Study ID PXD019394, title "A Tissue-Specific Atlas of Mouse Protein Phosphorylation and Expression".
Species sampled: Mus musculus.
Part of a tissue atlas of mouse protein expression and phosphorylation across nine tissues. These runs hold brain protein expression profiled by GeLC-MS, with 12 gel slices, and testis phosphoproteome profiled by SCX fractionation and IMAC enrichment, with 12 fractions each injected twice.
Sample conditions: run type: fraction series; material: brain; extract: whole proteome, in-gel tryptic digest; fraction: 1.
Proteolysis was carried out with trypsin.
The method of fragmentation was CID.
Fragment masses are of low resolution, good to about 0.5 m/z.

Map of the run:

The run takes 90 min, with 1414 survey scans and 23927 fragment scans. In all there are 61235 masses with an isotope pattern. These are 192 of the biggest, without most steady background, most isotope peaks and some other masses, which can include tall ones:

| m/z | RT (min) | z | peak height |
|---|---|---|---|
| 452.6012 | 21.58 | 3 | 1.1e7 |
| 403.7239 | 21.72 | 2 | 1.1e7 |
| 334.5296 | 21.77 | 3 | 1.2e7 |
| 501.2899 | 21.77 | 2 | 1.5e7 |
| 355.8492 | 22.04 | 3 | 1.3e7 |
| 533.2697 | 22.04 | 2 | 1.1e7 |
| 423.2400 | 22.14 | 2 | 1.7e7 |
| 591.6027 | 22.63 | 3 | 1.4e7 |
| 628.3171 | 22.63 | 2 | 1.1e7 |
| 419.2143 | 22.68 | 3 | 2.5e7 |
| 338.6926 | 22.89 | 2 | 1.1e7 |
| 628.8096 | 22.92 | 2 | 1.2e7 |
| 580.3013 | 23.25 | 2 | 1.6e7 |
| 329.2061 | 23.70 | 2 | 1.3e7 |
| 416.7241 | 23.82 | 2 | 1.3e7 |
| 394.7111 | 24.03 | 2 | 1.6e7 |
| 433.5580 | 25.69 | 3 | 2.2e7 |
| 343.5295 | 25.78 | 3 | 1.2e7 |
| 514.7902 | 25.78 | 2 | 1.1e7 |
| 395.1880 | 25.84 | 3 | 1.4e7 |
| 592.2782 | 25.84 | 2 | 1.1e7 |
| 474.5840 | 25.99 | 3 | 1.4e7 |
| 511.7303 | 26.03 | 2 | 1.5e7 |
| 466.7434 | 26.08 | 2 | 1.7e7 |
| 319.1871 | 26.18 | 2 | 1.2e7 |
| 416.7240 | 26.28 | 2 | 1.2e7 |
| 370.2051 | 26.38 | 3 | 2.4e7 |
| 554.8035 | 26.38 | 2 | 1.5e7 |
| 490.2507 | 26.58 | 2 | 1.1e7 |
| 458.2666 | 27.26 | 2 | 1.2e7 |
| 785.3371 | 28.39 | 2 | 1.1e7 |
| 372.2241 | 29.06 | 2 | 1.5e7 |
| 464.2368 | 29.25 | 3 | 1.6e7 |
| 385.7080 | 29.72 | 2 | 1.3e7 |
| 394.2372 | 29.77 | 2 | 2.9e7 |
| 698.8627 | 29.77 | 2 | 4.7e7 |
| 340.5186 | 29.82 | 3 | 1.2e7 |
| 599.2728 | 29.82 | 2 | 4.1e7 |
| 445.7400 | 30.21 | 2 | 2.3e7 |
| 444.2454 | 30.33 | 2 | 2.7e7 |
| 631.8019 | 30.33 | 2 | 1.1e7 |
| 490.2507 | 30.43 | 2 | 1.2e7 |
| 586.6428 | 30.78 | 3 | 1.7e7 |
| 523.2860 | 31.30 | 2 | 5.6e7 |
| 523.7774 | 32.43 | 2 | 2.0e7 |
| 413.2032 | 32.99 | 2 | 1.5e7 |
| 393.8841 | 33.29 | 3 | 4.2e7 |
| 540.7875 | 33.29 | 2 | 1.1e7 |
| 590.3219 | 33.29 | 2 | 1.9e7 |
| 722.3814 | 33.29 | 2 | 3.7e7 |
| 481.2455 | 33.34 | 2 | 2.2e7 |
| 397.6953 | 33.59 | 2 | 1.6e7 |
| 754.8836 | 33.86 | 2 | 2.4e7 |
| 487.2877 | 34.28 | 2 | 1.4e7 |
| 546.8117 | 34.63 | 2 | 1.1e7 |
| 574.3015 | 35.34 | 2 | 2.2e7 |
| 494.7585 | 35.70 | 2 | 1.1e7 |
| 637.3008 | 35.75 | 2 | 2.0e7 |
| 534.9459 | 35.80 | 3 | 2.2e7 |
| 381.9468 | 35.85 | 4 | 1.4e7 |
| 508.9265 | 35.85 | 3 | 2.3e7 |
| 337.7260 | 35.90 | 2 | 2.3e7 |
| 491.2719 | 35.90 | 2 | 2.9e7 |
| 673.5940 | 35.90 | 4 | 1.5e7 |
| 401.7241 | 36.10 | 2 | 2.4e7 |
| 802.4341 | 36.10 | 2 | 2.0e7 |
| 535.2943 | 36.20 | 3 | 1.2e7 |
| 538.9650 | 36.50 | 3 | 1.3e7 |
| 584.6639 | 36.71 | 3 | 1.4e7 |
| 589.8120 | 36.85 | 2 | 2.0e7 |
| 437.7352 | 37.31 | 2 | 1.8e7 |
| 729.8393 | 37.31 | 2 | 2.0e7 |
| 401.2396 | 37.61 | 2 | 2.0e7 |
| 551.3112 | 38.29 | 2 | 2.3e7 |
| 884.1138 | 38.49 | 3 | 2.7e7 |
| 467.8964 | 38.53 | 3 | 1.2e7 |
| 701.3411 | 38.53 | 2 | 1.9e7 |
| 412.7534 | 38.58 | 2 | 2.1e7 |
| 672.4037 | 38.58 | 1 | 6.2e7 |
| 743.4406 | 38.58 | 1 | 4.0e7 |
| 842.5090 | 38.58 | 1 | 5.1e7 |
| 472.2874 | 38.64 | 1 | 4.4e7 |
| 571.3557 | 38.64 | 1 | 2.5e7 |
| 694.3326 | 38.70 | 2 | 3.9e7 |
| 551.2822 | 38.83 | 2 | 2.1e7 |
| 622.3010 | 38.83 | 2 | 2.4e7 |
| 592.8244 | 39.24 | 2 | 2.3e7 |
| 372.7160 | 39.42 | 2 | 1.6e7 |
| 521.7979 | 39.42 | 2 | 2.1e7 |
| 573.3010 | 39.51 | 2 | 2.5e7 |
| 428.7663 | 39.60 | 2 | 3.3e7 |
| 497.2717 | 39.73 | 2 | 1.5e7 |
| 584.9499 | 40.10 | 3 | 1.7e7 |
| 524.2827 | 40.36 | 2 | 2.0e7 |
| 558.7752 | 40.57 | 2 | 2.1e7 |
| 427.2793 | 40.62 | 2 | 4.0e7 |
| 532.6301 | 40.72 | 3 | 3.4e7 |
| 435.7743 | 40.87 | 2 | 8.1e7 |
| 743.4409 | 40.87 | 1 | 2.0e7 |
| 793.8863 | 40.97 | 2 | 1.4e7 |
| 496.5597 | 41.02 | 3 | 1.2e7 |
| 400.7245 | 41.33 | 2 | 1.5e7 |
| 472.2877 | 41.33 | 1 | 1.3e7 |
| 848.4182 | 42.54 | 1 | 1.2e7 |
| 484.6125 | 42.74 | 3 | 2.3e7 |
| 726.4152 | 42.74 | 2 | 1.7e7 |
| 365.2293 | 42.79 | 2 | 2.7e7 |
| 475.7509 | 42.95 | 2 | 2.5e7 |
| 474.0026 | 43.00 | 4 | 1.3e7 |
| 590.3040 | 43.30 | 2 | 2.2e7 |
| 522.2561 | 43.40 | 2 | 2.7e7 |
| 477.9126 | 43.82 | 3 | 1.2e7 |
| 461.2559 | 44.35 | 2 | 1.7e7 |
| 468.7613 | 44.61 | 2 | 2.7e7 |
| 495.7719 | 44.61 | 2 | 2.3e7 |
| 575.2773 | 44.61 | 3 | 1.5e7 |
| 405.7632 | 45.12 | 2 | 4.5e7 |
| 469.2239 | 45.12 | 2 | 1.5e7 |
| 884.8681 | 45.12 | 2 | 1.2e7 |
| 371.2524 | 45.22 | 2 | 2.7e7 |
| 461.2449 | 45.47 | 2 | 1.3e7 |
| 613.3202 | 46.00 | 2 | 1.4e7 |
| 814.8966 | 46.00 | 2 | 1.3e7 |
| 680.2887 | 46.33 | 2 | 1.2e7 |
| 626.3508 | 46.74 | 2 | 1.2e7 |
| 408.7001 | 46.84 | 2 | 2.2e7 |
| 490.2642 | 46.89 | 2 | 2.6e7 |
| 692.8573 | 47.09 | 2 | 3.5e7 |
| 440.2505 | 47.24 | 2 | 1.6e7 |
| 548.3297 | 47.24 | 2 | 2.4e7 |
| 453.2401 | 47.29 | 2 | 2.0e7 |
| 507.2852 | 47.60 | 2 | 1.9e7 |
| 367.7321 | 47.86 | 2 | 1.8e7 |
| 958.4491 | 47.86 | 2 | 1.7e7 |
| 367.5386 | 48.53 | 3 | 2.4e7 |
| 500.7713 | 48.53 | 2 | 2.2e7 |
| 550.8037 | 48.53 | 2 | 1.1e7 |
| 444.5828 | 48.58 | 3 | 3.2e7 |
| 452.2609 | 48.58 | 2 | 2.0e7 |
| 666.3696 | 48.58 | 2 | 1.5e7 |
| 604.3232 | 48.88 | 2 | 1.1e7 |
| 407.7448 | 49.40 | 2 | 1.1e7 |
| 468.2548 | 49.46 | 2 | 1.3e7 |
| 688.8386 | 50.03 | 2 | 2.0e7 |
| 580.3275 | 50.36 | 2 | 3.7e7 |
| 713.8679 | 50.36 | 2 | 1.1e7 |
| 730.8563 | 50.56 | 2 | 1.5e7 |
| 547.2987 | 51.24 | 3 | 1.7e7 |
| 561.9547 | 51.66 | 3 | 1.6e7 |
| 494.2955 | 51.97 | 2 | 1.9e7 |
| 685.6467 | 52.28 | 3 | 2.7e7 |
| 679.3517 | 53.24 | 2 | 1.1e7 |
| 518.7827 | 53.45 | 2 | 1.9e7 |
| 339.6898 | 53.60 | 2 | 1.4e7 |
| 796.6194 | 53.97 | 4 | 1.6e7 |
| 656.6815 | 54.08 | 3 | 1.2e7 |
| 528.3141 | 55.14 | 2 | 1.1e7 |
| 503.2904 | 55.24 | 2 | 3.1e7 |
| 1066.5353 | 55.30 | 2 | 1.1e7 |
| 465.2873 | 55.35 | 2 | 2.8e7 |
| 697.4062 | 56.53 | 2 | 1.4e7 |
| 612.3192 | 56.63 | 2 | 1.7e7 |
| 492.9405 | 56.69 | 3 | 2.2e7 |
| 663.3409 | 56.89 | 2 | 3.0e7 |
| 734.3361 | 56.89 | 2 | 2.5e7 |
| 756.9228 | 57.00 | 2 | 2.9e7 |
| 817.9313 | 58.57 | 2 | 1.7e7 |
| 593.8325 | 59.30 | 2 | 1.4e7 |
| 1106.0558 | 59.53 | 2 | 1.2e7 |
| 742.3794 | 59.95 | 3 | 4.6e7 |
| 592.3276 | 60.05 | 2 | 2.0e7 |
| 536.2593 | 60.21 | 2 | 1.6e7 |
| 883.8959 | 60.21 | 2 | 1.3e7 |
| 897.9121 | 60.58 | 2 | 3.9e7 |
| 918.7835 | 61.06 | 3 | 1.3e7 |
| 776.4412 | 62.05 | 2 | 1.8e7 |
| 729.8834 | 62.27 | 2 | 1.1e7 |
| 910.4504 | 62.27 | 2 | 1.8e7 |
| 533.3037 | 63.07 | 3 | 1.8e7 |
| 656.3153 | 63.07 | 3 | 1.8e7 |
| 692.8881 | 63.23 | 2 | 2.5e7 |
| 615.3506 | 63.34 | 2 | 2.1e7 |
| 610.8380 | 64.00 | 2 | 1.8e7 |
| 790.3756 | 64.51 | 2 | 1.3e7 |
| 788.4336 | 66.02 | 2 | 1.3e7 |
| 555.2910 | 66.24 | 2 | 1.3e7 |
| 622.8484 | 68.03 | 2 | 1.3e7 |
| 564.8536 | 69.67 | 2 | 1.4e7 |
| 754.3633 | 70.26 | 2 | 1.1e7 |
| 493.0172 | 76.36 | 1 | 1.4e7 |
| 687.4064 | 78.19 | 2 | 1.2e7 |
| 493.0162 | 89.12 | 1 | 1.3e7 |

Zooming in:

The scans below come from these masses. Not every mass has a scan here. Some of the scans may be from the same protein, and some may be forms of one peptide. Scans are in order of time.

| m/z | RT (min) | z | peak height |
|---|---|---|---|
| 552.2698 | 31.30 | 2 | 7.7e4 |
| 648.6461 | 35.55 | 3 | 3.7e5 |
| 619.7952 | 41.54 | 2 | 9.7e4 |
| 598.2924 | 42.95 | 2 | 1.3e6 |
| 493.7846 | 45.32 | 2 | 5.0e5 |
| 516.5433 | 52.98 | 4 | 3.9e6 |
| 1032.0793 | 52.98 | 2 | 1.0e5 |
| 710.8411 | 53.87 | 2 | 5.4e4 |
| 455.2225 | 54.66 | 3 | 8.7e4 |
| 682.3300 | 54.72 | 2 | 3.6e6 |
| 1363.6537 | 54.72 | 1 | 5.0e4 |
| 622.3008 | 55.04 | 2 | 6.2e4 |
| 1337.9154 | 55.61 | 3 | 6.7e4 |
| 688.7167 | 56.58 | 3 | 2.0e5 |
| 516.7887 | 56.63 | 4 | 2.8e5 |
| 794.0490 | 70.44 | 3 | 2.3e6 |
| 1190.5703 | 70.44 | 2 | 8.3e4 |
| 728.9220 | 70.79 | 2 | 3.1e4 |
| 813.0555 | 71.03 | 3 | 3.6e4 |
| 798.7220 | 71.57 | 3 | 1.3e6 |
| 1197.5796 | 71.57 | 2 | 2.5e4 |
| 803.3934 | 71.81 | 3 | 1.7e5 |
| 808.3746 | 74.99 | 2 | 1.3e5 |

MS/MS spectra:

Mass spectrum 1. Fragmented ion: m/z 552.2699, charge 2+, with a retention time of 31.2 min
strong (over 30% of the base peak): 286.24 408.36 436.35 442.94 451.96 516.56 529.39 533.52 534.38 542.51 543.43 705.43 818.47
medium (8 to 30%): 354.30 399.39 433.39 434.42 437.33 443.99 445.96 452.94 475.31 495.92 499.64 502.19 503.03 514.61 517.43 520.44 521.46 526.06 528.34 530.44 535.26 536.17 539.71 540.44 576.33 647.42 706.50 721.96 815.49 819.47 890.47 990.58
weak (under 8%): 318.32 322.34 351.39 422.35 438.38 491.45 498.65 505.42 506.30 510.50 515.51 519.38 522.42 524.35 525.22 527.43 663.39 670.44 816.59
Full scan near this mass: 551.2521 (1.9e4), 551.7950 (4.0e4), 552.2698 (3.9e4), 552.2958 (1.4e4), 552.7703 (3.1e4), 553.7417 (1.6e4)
Top hit: none found

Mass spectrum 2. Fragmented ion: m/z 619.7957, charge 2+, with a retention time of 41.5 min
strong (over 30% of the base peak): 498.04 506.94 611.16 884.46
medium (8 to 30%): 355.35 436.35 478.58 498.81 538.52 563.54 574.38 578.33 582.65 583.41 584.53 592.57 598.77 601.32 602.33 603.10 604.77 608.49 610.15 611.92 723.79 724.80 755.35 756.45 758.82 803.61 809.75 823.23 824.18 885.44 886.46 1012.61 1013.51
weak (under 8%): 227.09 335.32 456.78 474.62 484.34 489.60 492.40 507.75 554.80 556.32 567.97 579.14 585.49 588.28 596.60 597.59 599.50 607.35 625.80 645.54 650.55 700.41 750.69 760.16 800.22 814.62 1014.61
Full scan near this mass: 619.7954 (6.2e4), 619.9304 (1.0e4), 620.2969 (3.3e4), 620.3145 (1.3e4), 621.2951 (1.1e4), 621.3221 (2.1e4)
Top hit: ILQED[Carbamidomethyl]FTC[Carbamidomethyl]R [fair]
Annotation: y(2) = 335.32; y(3) = 436.35; y(4) = 583.41; y(5) = 755.35; y(6) = 884.46; y(7) = 1012.61; y(7)^2 = 506.94; y(8)^2 = 563.54; b(3) = 355.35; b(4) = 484.34; b(6) = 803.61; y(7)-18^2 = 498.04; prec-18^2 = 611.16; y(6) M+1 = 885.44; y(7) M+1 = 1013.51

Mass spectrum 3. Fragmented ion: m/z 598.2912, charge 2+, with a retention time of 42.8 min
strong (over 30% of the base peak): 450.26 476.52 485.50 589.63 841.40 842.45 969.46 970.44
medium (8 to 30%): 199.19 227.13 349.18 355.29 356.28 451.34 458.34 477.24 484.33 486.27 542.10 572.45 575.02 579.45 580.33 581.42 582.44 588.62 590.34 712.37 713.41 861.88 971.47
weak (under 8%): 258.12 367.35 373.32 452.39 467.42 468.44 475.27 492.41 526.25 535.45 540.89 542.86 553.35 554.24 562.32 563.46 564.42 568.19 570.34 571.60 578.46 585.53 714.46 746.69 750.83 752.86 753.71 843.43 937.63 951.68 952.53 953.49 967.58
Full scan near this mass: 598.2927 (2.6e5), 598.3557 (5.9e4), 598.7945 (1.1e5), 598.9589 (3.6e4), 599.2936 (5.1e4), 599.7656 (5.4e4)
Top hit: ILQEDFTC[Propionamide]R [fair]
Annotation: y(2) = 349.18; y(3) = 450.26; y(5) = 712.37; y(6) = 841.40; y(7) = 969.46; y(7)^2 = 485.50; y(8)^2 = 542.10; b(2) = 227.13; b(3) = 355.29; b(4) = 484.33; y(4)-17 = 580.33; a(2) = 199.19; prec-18^2 = 589.63; y(3) M+1 = 451.34; y(4)-17 M+1 = 581.42

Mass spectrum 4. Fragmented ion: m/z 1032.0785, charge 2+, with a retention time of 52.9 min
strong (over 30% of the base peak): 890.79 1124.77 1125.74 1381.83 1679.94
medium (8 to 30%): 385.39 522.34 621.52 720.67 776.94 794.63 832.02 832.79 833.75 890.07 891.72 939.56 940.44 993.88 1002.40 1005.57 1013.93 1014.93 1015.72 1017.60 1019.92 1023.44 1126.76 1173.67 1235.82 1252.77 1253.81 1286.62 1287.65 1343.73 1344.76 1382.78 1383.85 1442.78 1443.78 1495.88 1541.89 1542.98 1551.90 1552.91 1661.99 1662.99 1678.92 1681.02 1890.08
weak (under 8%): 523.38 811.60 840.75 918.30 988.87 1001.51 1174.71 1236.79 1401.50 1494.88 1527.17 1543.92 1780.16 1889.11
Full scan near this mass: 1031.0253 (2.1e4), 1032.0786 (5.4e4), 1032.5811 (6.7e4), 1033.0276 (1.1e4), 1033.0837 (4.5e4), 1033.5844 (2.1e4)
Top hit: NAVVQGLEQPHGLVVHPLR [firm]
Annotation: y(3) = 385.39; y(4) = 522.34; y(5) = 621.52; y(6) = 720.67; y(8) = 890.79; y(10) = 1124.77; y(11) = 1252.77; y(12) = 1381.83; y(13) = 1494.88; y(14) = 1551.90; y(15) = 1679.94; y(15)^2 = 840.75; y(16)^2 = 890.07; b(8) = 811.60; b(9) = 939.56; b(11) = 1173.67; b(13) = 1343.73; b(14) = 1442.78; b(15) = 1541.89; b(16) = 1678.92; b(18) = 1889.11; y(11)-17 = 1235.82; y(15)-17 = 1662.99; y(15)-18 or b(16)-17 = 1661.99; prec-18^2 = 1023.44; y(4) M+1 = 523.38; y(8) M+1 = 891.72; y(10) M+1 = 1125.74; b(11) M+1 = 1174.71; y(11)-17 M+1 = 1236.79; b(13) M+1 = 1344.76; y(12) M+1 = 1382.78; b(14) M+1 = 1443.78; b(15) M+1 = 1542.98; y(14) M+1 = 1552.91; y(15) M+1 = 1681.02; b(18) M+1 = 1890.08

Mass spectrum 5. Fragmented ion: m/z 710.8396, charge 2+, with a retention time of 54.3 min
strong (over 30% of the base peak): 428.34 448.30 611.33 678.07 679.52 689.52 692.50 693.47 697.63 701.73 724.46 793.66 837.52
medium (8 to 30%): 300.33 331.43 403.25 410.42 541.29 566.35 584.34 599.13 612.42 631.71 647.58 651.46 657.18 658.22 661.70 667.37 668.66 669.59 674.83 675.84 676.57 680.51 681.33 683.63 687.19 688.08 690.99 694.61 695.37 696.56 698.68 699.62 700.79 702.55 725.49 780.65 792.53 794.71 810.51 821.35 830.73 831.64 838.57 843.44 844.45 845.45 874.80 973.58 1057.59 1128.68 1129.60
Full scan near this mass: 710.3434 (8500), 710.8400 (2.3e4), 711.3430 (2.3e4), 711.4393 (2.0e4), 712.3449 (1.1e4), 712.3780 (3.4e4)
Top hit: EYAGYLLYSE[Carbamidomethyl]R [fair]
Annotation: y(3) = 448.30; y(4) = 611.33; y(5) = 724.46; y(6) = 837.52; y(8) = 1057.59; y(9) = 1128.68; b(5) = 584.34; b(7) = 810.51; b(8) = 973.58; b(4)-18 = 403.25; b(5)-18 = 566.35; b(7)-18 = 792.53; prec-18^2 = 701.73; y(4) M+1 = 612.42; y(5) M+1 = 725.49; y(6) M+1 = 838.57; y(9) M+1 = 1129.60

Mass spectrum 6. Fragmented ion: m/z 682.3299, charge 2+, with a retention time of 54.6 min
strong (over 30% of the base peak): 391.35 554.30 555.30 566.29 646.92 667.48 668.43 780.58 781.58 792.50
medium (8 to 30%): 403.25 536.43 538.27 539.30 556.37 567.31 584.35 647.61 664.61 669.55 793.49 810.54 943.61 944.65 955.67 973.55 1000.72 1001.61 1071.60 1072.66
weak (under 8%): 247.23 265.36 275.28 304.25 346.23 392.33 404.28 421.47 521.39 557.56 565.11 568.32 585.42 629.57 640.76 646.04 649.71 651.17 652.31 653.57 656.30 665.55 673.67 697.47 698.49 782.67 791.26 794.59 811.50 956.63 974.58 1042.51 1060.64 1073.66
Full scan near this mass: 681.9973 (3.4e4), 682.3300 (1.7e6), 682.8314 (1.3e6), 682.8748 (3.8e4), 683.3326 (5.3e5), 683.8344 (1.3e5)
Top hit: EYAGYLLYSER [firm]
Annotation: y(2) = 304.25; y(3) = 391.35; y(4) = 554.30; y(5) = 667.48; y(6) = 780.58; y(7) = 943.61; y(8) = 1000.72; y(9) = 1071.60; b(5) = 584.35; b(6) = 697.47; b(7) = 810.54; b(8) = 973.55; b(9) = 1060.64; b(2)-18 = 275.28; b(3)-18 = 346.23; b(4)-18 = 403.25; b(5)-18 = 566.29; b(7)-18 = 792.50; b(8)-18 = 955.67; b(9)-18 = 1042.51; a(2) = 265.36; y(9)^2 or y(4)-18 = 536.43; y(3) M+1 = 392.33; y(4) M+1 = 555.30; b(5)-18 M+1 = 567.31; b(5) M+1 = 585.42; y(5) M+1 = 668.43; y(6) M+1 = 781.58; b(7)-18 M+1 = 793.49; b(7) M+1 = 811.50; y(7) M+1 = 944.65; b(8)-18 M+1 = 956.63; b(8) M+1 = 974.58; y(8) M+1 = 1001.61; y(9) M+1 = 1072.66

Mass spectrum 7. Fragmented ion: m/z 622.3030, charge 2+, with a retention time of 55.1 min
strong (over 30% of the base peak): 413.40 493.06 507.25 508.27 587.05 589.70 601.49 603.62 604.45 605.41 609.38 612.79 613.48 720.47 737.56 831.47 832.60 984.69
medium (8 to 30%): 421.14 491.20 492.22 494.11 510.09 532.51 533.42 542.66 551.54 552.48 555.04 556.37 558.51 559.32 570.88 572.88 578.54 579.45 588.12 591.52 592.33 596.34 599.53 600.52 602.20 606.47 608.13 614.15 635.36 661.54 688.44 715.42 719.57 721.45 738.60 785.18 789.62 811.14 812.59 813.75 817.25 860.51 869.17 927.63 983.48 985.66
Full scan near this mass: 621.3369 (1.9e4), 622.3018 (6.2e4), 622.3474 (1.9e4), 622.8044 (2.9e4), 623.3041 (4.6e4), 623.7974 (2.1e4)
Top hit: NLNAPVQPFED [tentative]
Annotation: y(4) = 507.25; y(5) = 635.36; y(7) = 831.47; b(4) = 413.40; b(6) = 609.38; b(7) = 737.56; b(6)-17 = 592.33; prec-18^2 = 613.48; b(7) M+1 = 738.60; y(7) M+1 = 832.60

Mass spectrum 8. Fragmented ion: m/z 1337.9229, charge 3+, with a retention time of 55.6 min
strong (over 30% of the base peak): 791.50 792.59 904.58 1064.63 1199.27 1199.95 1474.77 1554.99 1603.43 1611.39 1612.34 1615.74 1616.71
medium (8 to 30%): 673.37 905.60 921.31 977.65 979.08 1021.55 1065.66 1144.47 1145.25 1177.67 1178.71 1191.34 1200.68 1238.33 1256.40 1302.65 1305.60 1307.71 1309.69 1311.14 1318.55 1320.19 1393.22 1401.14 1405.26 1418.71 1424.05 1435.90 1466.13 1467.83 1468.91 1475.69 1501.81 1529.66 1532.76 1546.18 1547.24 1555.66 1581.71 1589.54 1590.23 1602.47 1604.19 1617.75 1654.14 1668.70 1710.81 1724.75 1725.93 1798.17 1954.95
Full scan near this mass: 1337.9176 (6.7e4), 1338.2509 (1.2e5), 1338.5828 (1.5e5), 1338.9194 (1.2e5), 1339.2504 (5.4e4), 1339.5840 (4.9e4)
Top hit: VYDESIQLEHEGTNPC[Carbamidomethyl]SVNN[Deamidated]GDC[Carbamidomethyl]SQLC[Carbamidomethyl]LPTSETTR [fair] / VYDESIQLEHEGTNPC[Carbamidomethyl]SVN[Deamidated]NGDC[Carbamidomethyl]SQLC[Carbamidomethyl]LPTSETTR [speculative]
Annotation for the leading candidate: y(7) = 791.50; y(8) = 904.58; y(9) = 1064.63; y(10) = 1177.67; y(15) = 1724.75; y(17)^2 = 977.65; y(21)^2 = 1199.27; y(22)^2 = 1256.40; y(27)^2 = 1532.76; y(28)^2 = 1589.54; b(13) = 1501.81; b(14) = 1615.74; b(20)^2 = 1144.47; b(26)^2 = 1474.77; b(27)^2 = 1554.99; b(28)^2 = 1611.39; b(28)-18^2 = 1602.47; y(7) M+1 = 792.59; y(8) M+1 = 905.60; y(9) M+1 = 1065.66; y(10) M+1 = 1178.71; b(14) M+1 = 1616.71

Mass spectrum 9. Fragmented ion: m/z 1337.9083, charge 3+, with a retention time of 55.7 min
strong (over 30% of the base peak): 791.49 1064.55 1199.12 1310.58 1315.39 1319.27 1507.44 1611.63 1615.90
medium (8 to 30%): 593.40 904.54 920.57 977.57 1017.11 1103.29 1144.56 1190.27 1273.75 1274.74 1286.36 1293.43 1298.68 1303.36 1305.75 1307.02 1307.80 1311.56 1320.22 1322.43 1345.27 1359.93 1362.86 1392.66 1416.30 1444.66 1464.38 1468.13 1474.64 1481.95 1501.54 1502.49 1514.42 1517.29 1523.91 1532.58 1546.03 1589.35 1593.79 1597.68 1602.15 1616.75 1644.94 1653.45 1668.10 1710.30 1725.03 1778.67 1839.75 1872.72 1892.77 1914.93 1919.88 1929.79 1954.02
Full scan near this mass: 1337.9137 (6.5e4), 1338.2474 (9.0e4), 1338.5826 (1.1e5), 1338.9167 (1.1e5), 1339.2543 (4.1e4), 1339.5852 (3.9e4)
Top hit: VYDESIQLEHEGTNPC[Carbamidomethyl]SVNN[Deamidated]GDC[Carbamidomethyl]SQLC[Carbamidomethyl]LPTSETTR [good]
Annotation: y(5) = 593.40; y(7) = 791.49; y(8) = 904.54; y(9) = 1064.55; y(11) = 1305.75; y(12) = 1392.66; y(15) = 1725.03; y(16) = 1839.75; y(17) = 1954.02; y(17)^2 = 977.57; y(21)^2 = 1199.12; y(23)^2 = 1307.02; y(26)^2 = 1468.13; y(27)^2 = 1532.58; y(28)^2 = 1589.35; y(29)^2 = 1653.45; b(14) = 1615.90; b(16) = 1872.72; b(20)^2 = 1144.56; b(23)^2 = 1310.58; b(26)^2 = 1474.64; b(28)^2 = 1611.63; y(21)-18^2 = 1190.27; y(27)-18^2 = 1523.91; b(24)-18^2 = 1345.27; y(16)^2 or a(8) = 920.57; b(14) M+1 = 1616.75

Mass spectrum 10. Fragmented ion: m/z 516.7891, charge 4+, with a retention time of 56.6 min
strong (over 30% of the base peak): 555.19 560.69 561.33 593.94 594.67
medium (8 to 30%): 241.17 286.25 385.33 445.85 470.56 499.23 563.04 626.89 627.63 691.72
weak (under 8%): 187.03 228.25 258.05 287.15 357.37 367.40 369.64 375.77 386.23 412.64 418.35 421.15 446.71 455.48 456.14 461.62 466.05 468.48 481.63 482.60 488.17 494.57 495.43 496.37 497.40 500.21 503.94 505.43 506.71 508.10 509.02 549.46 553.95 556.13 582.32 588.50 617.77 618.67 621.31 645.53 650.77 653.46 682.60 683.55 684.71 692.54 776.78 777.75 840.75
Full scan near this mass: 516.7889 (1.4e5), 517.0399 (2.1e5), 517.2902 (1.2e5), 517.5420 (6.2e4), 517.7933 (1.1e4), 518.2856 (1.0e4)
Top hit: N[Deamidated]AVVQGLEQPHGLVVHPLR [good]
Annotation: y(8)^2 = 445.85; y(10)^2 = 563.04; y(12)^2 = 691.72; y(13)^3 = 499.23; y(14)^2 = 776.78; y(16)^3 = 593.94; b(2) = 187.03; b(3) = 286.25; b(7) = 683.55; b(5)-17 = 496.37; y(3) or b(4) = 385.33; y(15)^3 or b(16)^3 = 560.69; y(11)^2 or y(17)^3 = 626.89; b(7) M+1 = 684.71

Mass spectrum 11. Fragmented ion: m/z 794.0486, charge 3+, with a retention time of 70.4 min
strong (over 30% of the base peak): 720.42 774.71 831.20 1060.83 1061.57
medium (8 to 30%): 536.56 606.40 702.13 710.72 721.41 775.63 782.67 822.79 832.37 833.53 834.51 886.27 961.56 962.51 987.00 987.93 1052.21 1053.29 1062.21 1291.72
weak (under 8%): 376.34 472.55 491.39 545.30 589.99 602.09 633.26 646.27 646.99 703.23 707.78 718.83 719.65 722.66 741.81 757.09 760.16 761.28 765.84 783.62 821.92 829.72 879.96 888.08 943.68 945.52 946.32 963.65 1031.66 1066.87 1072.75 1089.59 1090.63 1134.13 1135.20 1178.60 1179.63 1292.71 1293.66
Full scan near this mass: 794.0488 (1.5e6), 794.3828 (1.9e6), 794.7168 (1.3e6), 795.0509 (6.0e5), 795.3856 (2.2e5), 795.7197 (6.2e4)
Top hit: IFFSDIHFGNIQQINDDGSGR [firm]
Annotation: y(4) = 376.34; y(5) = 491.39; y(6) = 606.40; y(7) = 720.42; y(8) = 833.53; y(9) = 961.56; y(10) = 1089.59; y(10)^2 = 545.30; y(11)^2 = 602.09; y(15)^2 = 829.72; y(16)^2 = 886.27; y(18)^2 = 987.00; y(19)^2 = 1060.83; y(20)^2 = 1134.13; b(10) = 1178.60; b(10)^2 = 589.99; b(11) = 1291.72; b(12)^2 = 710.72; b(13)^2 = 774.71; b(14)^2 = 831.20; b(15)^2 = 888.08; b(16)^2 = 945.52; b(18)^2 = 1031.66; y(10)-18^2 = 536.56; y(7) M+1 = 721.41; y(8) M+1 = 834.51; y(9) M+1 = 962.51; y(10) M+1 = 1090.63; b(11) M+1 = 1292.71

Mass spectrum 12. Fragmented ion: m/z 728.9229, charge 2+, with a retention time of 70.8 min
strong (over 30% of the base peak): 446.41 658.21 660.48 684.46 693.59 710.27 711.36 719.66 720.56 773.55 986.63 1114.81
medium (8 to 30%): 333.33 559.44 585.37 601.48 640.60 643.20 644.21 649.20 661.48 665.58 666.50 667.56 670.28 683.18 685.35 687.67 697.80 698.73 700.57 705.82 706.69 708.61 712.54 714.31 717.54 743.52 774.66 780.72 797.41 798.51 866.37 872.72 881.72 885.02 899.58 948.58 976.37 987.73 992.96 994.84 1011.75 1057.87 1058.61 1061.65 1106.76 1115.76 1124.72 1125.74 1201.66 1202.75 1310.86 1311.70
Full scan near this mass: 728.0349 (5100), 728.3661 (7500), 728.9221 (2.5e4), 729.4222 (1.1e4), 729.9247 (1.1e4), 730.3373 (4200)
Top hit: AALSGANVLTLIE[Carbamidomethyl]K [good]
Annotation: y(2) = 333.33; y(3) = 446.41; y(4) = 559.44; y(5) = 660.48; y(6) = 773.55; y(7) = 872.72; y(8) = 986.63; y(10) = 1114.81; y(11) = 1201.66; y(11)^2 = 601.48; y(12)^2 = 658.21; y(13)^2 = 693.59; b(7) = 585.37; b(8) = 684.46; b(9) = 797.41; b(11) = 1011.75; b(12) = 1124.72; b(13) = 1310.86; b(12)-18 = 1106.76; prec-18^2 = 719.66; y(5) M+1 = 661.48; b(8) M+1 = 685.35; y(6) M+1 = 774.66; y(8) M+1 = 987.73; y(10) M+1 = 1115.76; b(12) M+1 = 1125.74; y(11) M+1 = 1202.75; b(13) M+1 = 1311.70

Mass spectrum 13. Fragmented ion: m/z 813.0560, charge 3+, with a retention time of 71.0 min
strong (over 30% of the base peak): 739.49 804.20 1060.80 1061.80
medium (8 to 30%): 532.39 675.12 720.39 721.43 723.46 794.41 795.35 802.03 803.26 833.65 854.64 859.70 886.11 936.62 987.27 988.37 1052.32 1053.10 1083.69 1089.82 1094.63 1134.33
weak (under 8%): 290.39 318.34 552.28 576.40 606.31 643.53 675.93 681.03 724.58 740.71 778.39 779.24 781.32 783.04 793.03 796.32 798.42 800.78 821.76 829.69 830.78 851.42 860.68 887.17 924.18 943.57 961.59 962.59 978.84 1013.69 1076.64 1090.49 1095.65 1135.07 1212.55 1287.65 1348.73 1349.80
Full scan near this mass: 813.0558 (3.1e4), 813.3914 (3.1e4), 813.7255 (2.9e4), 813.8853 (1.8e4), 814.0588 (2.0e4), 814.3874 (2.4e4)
Relative to scan 11, the neutral mass is about 57.02 Da heavier. Recurring here: scan 11's y(8), y(9), y(10), y(15)^2, y(16)^2, y(18)^2, y(19)^2 and y(20)^2. Shifted by that mass, divided by the ion's charge: scan 11's b(11) to 1348.73, b(13)^2 to 803.26, b(14)^2 to 859.70.
Top hit: [Carbamidomethyl]-IFFSDIHFGNIQQINDDGSGR [fair]
Annotation: y(6) = 606.31; y(7) = 720.39; y(8) = 833.65; y(9) = 961.59; y(10) = 1089.82; y(15)^2 = 829.69; y(16)^2 = 886.11; y(18)^2 = 987.27; y(19)^2 = 1060.80; y(20)^2 = 1134.33; b(2) = 318.34; b(11) = 1348.73; b(11)^2 = 675.12; b(13)^2 = 803.26; b(14)^2 = 859.70; b(19)-18^2 = 1094.63; a(2) = 290.39; y(7) M+1 = 721.43; y(9) M+1 = 962.59

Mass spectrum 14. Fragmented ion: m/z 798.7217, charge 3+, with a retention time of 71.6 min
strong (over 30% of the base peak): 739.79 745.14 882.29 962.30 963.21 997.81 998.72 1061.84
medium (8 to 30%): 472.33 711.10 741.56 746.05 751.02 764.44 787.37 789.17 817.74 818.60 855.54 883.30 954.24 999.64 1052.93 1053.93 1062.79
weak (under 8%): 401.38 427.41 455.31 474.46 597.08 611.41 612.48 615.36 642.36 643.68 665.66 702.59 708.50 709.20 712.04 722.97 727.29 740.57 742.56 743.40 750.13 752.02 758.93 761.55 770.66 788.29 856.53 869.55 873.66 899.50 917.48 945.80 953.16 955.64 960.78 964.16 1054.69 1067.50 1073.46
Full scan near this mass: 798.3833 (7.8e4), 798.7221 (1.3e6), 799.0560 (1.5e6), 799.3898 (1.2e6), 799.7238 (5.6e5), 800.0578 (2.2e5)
Top hit: SGQQAC[Carbamidomethyl]EGVGSFLLYSVHEGIR [firm]
Annotation: y(4) = 474.46; y(5) = 611.41; y(8) = 960.78; y(12)^2 = 711.10; y(13)^2 = 739.79; y(14)^2 = 789.17; y(15)^2 = 817.74; y(16)^2 = 882.29; y(17)^2 = 962.30; y(18)^2 = 997.81; y(19)^2 = 1061.84; y(20)^3 = 751.02; b(4) = 401.38; b(5) = 472.33; b(7) = 761.55; b(9) = 917.48; y(19)-18^2 = 1052.93

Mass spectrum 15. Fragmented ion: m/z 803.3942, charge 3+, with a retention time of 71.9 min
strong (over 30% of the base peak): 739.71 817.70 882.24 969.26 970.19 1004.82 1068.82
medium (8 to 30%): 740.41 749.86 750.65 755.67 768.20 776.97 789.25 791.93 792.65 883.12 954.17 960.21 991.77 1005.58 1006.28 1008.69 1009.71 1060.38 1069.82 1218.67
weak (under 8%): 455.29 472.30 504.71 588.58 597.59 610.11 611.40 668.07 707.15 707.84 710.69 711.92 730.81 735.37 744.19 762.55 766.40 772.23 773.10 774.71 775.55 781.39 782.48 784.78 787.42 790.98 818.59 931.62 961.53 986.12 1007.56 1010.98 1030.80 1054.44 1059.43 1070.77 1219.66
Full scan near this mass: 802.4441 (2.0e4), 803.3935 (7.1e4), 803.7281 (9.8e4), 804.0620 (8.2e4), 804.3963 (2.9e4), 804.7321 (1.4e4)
Top hit: SGQQAC[Propionamide]EGVGSFLLYSVHEGIR [tentative]
Annotation: y(5) = 611.40; y(13)^2 = 739.71; y(14)^2 = 789.25; y(15)^2 = 817.70; y(16)^2 = 882.24; y(17)^2 = 969.26; y(18)^2 = 1004.82; y(19)^2 = 1068.82; y(20)^3 = 755.67; b(5) = 472.30

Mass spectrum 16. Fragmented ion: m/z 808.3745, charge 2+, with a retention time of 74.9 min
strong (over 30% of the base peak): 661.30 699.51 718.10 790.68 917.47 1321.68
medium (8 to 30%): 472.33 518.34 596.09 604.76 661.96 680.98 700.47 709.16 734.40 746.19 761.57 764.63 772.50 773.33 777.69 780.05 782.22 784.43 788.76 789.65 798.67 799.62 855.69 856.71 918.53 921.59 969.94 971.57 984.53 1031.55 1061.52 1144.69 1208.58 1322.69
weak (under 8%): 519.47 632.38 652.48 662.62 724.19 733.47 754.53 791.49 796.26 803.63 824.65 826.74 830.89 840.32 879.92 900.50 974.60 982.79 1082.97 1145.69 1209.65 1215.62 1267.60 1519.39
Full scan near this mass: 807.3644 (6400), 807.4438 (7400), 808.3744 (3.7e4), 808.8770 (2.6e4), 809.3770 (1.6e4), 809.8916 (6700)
Top hit: SGQQAC[Carbamidomethyl]EGVGSFLLY [firm]
Annotation: y(6) = 699.51; y(7) = 798.67; y(8) = 855.69; y(9) = 984.53; y(10) = 1144.69; y(11) = 1215.62; b(5) = 472.33; b(6) = 632.38; b(9) = 917.47; b(10) = 974.60; b(11) = 1061.52; b(12) = 1208.58; b(13) = 1321.68; b(9)-17 = 900.50; a(7) = 733.47; prec-18^2 = 799.62; y(6) M+1 = 700.47; y(8) M+1 = 856.71; b(9) M+1 = 918.53; y(10) M+1 = 1145.69; b(12) M+1 = 1209.65; b(13) M+1 = 1322.69

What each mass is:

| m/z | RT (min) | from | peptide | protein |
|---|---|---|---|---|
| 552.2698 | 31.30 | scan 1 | no label | - |
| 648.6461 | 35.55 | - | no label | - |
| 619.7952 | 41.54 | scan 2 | ILQED[Carbamidomethyl]FTC[Carbamidomethyl]R (uncertain) | Lrp1, if the peptide is right |
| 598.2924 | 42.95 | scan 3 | ILQEDFTC[Propionamide]R (uncertain) | Lrp1, if the peptide is right |
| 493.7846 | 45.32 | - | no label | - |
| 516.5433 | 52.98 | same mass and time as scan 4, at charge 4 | NAVVQGLEQPHGLVVHPLR | Lrp1 |
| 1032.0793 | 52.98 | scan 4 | NAVVQGLEQPHGLVVHPLR | Lrp1 |
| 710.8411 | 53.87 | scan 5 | EYAGYLLYSE[Carbamidomethyl]R (uncertain) | Lrp1, if the peptide is right |
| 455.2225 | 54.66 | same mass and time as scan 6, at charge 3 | EYAGYLLYSER | Lrp1 |
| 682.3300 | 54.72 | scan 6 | EYAGYLLYSER | Lrp1 |
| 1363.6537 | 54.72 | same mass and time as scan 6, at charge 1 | EYAGYLLYSER | Lrp1 |
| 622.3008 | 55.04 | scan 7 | NLNAPVQPFED (uncertain) | Lrp1, if the peptide is right |
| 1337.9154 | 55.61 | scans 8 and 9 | VYDESIQLEHEGTNPC[Carbamidomethyl]SVNN[Deamidated]GDC[Carbamidomethyl]SQLC[Carbamidomethyl]LPTSETTR | Lrp1 |
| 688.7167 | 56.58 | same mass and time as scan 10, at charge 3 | N[Deamidated]AVVQGLEQPHGLVVHPLR | Lrp1 |
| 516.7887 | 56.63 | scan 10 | N[Deamidated]AVVQGLEQPHGLVVHPLR | Lrp1 |
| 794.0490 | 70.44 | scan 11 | IFFSDIHFGNIQQINDDGSGR | Lrp1 |
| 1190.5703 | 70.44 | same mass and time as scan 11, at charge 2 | IFFSDIHFGNIQQINDDGSGR | Lrp1 |
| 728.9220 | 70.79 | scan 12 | AALSGANVLTLIE[Carbamidomethyl]K | Lrp1 |
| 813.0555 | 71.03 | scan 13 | [Carbamidomethyl]-IFFSDIHFGNIQQINDDGSGR (uncertain) | Lrp1, if the peptide is right |
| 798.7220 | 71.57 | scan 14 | SGQQAC[Carbamidomethyl]EGVGSFLLYSVHEGIR | Lrp1 |
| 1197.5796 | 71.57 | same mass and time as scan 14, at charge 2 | SGQQAC[Carbamidomethyl]EGVGSFLLYSVHEGIR | Lrp1 |
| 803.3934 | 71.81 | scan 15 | SGQQAC[Propionamide]EGVGSFLLYSVHEGIR (only a guess) | Lrp1, if the peptide is right |
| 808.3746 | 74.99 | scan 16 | SGQQAC[Carbamidomethyl]EGVGSFLLY | Lrp1 |

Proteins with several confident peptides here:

- Scans 4, 6, 8, 9, 10, 11, 12, 14 and 16: 7 peptides of Prolow-density lipoprotein receptor-related protein 1 (Lrp1, Q91ZX7). These scans cover residues 1696-1714, 1836-1870, 1882-1903, 2197-2207, 2256-2276 and 2362-2375 of its 4545 residues. Scans 2, 3, 5, 7, 13 and 15 may belong here too.